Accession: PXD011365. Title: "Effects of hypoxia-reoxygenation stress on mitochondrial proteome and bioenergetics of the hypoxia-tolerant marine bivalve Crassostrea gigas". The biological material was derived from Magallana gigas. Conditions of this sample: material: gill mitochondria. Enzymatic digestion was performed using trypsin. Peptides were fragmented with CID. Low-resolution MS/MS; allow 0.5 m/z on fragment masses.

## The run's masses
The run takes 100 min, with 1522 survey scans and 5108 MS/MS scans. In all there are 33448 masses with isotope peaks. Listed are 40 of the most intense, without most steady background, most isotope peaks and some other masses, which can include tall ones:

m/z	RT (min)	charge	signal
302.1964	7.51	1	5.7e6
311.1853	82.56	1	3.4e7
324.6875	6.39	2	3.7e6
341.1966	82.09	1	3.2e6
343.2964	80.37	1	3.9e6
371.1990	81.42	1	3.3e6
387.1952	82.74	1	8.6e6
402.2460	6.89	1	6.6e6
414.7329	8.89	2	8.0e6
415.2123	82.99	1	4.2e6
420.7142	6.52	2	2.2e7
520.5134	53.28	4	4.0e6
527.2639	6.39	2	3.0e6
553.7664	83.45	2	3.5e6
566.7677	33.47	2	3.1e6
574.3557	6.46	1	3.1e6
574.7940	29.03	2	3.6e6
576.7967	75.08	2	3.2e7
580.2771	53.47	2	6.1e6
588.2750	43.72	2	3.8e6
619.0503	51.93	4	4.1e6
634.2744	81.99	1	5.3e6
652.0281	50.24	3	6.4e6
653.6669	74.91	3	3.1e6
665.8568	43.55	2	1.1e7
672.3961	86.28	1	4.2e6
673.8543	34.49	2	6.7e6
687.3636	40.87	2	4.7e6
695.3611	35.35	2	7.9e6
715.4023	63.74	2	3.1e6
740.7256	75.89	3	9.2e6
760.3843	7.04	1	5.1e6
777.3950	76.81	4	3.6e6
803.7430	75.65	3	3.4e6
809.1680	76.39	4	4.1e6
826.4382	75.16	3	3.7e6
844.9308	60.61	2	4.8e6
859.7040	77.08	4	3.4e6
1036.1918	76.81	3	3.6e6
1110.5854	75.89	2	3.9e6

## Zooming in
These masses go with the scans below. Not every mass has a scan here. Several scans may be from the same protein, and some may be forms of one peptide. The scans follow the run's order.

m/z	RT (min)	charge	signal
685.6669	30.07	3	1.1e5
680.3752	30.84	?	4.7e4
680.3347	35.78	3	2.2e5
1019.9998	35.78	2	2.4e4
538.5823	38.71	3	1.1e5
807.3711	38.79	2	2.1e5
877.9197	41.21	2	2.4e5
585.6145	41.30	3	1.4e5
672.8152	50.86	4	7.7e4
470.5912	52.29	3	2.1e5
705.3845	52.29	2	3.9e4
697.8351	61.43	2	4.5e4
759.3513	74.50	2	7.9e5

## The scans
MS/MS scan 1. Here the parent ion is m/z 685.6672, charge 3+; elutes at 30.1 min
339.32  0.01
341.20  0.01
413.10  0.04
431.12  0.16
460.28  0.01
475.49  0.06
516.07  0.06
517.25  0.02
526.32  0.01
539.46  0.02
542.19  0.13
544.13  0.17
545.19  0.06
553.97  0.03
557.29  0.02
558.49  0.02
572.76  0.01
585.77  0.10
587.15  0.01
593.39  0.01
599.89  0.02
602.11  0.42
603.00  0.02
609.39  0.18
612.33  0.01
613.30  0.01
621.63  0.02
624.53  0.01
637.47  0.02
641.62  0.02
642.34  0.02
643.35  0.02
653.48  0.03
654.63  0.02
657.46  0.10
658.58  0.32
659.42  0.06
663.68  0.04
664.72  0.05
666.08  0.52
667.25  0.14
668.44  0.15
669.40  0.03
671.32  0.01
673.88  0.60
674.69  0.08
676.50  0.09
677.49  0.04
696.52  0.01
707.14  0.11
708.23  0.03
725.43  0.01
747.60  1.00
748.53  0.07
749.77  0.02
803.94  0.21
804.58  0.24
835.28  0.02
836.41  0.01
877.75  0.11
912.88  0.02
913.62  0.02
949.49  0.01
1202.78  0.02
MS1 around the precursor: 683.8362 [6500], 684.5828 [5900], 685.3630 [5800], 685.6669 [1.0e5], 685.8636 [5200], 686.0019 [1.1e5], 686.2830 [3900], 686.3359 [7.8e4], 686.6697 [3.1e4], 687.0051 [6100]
Peak annotations: 747.60 y13^2; 666.08 y12^2; 602.11 y11^2; 803.94 y14^2 or b15-H2O^2; 609.39 y16^3; 544.13 b5-H2O or y10-H2O^2; 431.12 y3 or b4-H2O; 707.14 b6-H2O; 877.75 y15^2; 585.77 y15^3; 475.49 y8^2; 708.23 b6-H2O isotope; 912.88 y16^2
Proposed peptide: ETAM[Oxidation]LYQPGVSSETNKQR
Est. probability: 99%
Protein: Aminopeptidase N (A0A8W8MFB7, Magallana gigas)

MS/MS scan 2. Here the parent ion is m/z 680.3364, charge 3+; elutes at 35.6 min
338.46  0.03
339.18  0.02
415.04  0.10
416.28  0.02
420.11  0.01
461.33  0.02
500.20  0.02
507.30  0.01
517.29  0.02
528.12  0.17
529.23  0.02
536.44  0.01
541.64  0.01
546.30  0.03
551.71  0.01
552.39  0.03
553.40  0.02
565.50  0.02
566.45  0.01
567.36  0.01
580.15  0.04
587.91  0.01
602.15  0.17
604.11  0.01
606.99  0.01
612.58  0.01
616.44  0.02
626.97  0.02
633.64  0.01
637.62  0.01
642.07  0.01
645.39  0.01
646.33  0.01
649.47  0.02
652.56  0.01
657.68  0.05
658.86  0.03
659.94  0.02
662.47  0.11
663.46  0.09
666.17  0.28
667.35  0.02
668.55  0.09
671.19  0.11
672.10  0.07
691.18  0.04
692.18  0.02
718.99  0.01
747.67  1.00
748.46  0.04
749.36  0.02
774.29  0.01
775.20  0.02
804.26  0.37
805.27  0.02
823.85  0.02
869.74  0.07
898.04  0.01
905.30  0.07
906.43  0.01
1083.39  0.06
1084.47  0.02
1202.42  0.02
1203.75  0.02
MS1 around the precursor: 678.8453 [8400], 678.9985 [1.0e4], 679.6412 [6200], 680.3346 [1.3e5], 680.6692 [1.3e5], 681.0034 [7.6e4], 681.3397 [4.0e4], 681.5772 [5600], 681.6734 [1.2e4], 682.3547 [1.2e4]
Against scan 1, the neutral mass is about 15.99 Da lighter. Recurring here: that scan's y11^2, y12^2 and y13^2. Moved by the same mass, divided by the ion's charge: that scan's y15^2 to 869.74, y16^2 to 905.30.
Peak annotations: 747.67 y13^2; 804.26 y14^2; 666.17 y12^2; 528.12 b5-H2O or y4-NH3; 602.15 y11^2; 415.04 b4-H2O; 869.74 y15^2; 905.30 y16^2; 691.18 b6-H2O; 546.30 b5; 692.18 b6-H2O isotope
Proposed peptide: ETAMLYQPGVSSETNKQR
Est. probability: 99%
Protein: Aminopeptidase N (A0A8W8MFB7, Magallana gigas)

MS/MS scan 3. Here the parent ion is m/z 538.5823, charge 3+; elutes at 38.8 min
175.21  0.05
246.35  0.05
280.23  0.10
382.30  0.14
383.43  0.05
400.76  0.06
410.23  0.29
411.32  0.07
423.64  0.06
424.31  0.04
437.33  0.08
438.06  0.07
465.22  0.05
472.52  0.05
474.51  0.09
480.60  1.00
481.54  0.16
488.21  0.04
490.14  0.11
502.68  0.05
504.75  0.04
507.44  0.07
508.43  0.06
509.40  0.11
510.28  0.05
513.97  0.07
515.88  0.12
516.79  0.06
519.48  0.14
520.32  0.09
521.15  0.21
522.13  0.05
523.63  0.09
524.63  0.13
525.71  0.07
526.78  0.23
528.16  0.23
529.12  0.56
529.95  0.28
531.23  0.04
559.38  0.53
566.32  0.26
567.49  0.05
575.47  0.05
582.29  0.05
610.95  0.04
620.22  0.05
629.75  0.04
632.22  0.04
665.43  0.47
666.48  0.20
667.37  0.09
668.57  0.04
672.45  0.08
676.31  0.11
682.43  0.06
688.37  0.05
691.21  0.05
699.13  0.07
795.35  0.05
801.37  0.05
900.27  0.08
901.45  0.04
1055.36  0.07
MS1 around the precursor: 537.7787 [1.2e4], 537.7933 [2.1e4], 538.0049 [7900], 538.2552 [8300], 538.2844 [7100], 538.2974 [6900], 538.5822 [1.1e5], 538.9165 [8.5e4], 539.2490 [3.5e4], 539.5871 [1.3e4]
Peak annotations: 559.38 y5; 410.23 y7^2; 566.32 b5; 528.16 b9^2; 519.48 b9-H2O^2; 524.63 y9^2; 515.88 y9-H2O^2; 280.23 y5^2; 474.51 y8^2; 437.33 a4; 1055.36 b9; 567.49 b5 isotope; 688.37 y6; 175.21 y1; 465.22 b4; 575.47 y10^2; 795.35 b7; 610.95 y11^2
Proposed peptide: VYMATTQMEPTDAR
Est. probability: 99%
Protein: Aminopeptidase N (A0A8W8MFB7, Magallana gigas)

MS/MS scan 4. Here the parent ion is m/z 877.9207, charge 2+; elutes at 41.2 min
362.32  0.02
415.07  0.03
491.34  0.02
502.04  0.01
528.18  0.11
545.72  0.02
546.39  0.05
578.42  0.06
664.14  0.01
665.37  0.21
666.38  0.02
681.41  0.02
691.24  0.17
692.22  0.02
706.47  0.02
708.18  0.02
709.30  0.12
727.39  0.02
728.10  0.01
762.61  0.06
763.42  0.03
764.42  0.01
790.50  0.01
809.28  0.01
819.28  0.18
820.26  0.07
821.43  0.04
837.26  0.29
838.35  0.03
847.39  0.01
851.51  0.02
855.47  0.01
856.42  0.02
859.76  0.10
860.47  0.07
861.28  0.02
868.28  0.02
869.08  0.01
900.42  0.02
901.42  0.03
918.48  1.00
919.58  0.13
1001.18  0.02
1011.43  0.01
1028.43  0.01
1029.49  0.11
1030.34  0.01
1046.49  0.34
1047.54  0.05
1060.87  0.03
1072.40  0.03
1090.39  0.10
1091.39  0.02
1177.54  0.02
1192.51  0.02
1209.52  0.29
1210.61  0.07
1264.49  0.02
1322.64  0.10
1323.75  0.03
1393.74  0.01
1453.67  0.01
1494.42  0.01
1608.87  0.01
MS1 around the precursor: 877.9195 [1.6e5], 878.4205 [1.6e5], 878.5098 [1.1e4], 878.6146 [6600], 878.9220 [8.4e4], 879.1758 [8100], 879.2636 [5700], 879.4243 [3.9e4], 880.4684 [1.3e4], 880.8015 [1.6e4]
Peak annotations: 918.48 y9; 1046.49 y10; 837.26 b7; 1209.52 y11; 665.37 y6; 819.28 b7-H2O; 691.24 b6-H2O; 919.58 y9 isotope; 709.30 b6; 528.18 b5-H2O; 1029.49 y10-NH3; 1322.64 y12; 1090.39 b10; 1210.61 y11 isotope; 578.42 y5; 546.39 b5; 1047.54 y10 isotope; 1072.40 b10-H2O; 838.35 b7 isotope; 415.07 b4-H2O; 901.42 y9-NH3; 1323.75 y12 isotope; 727.39 y13^2; 1264.49 b12; 900.42 y9-H2O; 1177.54 b11; 1192.51 y11-NH3; 362.32 y3; 692.22 b6-H2O isotope; 1091.39 b10 isotope; 666.38 y6 isotope; 1030.34 y10-NH3 isotope
Proposed peptide: ETAMLYQPGVSSETNK
Est. probability: 99%
Protein: Aminopeptidase N (A0A8W8MFB7, Magallana gigas)

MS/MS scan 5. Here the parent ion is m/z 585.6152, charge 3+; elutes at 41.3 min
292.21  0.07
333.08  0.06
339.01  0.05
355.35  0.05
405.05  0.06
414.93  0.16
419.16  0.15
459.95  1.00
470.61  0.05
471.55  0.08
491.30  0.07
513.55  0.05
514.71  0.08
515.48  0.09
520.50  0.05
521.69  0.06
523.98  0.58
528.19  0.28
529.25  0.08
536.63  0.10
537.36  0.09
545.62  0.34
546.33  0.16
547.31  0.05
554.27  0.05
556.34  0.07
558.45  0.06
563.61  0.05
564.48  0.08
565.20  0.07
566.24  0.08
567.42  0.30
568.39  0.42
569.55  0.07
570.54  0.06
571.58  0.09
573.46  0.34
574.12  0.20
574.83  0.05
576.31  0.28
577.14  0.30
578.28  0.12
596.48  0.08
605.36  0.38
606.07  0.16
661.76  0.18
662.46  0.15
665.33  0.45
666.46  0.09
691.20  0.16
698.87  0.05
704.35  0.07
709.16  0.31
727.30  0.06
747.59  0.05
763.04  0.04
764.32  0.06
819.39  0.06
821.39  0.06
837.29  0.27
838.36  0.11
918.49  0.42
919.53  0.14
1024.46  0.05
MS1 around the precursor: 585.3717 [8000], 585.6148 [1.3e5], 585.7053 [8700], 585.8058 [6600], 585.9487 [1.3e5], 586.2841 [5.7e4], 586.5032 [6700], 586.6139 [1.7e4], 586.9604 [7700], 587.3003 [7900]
The same neutral mass as scan 4, at another charge and at about the same time. Recurring here: that scan's b5, b7, y5, y6, y9 and y13^2.
Peak annotations: 459.95 y9^2; 523.98 y10^2; 665.33 y6; 918.49 y9; 605.36 y11^2; 545.62 b10^2; 528.19 b5-H2O; 837.29 b7; 661.76 y12^2; 546.33 b5; 419.16 b7^2; 919.53 y9 isotope; 578.28 y5; 838.36 b7 isotope; 666.46 y6 isotope; 596.48 y11-H2O^2; 529.25 b5-H2O isotope; 491.30 y4; 727.30 y13^2; 819.39 b7-H2O; 821.39 y8; 764.32 y7; 547.31 b5 isotope; 763.04 y14^2
Proposed peptide: ETAMLYQPGVSSETNK
Est. probability: 99%
Protein: Aminopeptidase N (A0A8W8MFB7, Magallana gigas)

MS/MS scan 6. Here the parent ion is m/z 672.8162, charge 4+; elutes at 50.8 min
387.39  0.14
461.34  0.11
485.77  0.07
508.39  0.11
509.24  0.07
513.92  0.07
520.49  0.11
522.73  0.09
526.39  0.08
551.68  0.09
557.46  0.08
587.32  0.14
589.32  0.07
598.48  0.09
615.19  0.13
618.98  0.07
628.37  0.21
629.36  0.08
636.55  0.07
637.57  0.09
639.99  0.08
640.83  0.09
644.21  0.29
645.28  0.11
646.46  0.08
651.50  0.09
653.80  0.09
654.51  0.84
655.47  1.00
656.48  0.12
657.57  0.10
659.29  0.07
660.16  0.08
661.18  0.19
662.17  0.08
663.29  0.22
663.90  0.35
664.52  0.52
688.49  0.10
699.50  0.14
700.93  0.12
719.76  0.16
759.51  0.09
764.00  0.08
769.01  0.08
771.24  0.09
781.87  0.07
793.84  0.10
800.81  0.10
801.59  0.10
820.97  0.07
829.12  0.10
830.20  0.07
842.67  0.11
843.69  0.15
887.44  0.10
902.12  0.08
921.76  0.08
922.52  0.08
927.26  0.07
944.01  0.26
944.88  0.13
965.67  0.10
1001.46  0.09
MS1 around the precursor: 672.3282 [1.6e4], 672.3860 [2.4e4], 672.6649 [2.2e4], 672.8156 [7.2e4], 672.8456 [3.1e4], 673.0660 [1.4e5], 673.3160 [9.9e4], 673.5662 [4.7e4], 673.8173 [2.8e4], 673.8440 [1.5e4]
Peak annotations: no ion series assigned
Proposed peptide: no peptide assigned

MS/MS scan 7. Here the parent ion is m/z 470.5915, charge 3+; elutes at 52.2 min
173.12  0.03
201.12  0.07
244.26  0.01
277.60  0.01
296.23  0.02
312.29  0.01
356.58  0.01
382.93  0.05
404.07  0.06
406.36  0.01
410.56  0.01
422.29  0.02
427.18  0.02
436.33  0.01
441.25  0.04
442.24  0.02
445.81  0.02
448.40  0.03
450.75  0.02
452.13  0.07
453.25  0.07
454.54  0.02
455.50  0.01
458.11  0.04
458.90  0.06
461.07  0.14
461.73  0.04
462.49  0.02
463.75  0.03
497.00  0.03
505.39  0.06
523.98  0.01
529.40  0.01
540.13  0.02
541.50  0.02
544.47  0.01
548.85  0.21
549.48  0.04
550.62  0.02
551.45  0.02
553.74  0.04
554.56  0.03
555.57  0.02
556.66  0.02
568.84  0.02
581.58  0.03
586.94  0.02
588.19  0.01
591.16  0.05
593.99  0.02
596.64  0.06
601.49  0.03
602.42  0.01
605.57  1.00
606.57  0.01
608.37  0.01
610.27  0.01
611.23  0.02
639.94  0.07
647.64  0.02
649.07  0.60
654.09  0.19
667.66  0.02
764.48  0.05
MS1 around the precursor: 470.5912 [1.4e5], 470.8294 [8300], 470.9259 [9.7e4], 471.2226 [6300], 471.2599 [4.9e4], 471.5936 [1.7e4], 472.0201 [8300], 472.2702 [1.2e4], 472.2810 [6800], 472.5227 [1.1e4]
Peak annotations: 605.57 y10^2; 649.07 y11^2; 548.85 y9^2; 201.12 b2; 505.39 y8^2; 764.48 y6; 382.93 y6^2; 441.25 y3; 448.40 y7^2; 173.12 a2; 296.23 b3-H2O
Proposed peptide: ISLSNMPIIEHR
Est. probability: 99%
Protein: Aminopeptidase N (A0A8W8MFB7, Magallana gigas)

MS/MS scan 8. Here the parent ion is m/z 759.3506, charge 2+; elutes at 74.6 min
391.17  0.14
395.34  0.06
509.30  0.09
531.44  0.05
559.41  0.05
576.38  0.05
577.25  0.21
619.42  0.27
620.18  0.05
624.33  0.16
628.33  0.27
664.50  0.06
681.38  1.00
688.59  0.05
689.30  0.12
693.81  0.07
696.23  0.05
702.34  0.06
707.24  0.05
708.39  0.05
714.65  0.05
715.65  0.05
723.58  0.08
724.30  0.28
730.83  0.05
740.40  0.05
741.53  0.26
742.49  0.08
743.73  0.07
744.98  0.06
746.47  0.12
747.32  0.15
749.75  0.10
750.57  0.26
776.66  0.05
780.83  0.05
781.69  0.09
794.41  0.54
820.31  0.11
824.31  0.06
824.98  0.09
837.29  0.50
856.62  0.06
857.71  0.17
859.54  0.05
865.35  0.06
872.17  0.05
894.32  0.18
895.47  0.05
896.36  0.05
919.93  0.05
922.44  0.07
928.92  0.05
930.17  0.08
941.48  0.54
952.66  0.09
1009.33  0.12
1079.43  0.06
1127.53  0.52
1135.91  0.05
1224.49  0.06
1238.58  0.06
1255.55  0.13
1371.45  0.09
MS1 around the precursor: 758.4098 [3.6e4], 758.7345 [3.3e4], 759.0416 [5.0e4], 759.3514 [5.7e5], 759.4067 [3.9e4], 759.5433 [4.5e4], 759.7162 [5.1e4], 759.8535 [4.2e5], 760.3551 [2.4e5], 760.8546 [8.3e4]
Peak annotations: 681.38 y6; 941.48 y8; 794.41 y7; 1127.53 y9; 837.29 b6; 724.30 b5; 628.33 y10^2; 619.42 y10-H2O^2; 750.57 p-H2O^2; 577.25 b4; 894.32 b7; 624.33 y5; 391.17 b3; 1255.55 y10; 1009.33 b8; 820.31 b6-NH3; 1371.45 b11; 509.30 y4; 693.81 y11^2; 1224.49 b10; 1238.58 y10-NH3; 395.34 y3; 895.47 b7 isotope; 707.24 b5-NH3; 696.23 a5
Proposed peptide: MMQWFLGDNTFK
Est. probability: 99%
Protein: Aminopeptidase N (A0A8W8MFB7, Magallana gigas)

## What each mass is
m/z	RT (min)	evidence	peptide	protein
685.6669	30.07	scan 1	ETAM[Oxidation]LYQPGVSSETNKQR	Aminopeptidase N (A0A8W8MFB7)
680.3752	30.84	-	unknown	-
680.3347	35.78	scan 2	ETAMLYQPGVSSETNKQR	Aminopeptidase N (A0A8W8MFB7)
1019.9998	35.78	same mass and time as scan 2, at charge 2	ETAMLYQPGVSSETNKQR	Aminopeptidase N (A0A8W8MFB7)
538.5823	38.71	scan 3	VYMATTQMEPTDAR	Aminopeptidase N (A0A8W8MFB7)
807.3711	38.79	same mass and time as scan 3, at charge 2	VYMATTQMEPTDAR	Aminopeptidase N (A0A8W8MFB7)
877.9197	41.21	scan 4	ETAMLYQPGVSSETNK	Aminopeptidase N (A0A8W8MFB7)
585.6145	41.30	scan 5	ETAMLYQPGVSSETNK	Aminopeptidase N (A0A8W8MFB7)
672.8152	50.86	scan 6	unknown	-
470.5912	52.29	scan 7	ISLSNMPIIEHR	Aminopeptidase N (A0A8W8MFB7)
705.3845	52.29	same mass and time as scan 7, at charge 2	ISLSNMPIIEHR	Aminopeptidase N (A0A8W8MFB7)
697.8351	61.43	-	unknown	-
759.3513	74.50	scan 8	MMQWFLGDNTFK	Aminopeptidase N (A0A8W8MFB7)

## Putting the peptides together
- Scans 1, 2, 3, 4, 5, 7 and 8: 5 peptides of Aminopeptidase N (A0A8W8MFB7, Magallana gigas). These scans cover residues 1142-1155, 1181-1192, 1296-1313 and 1415-1426 of its 3686 residues.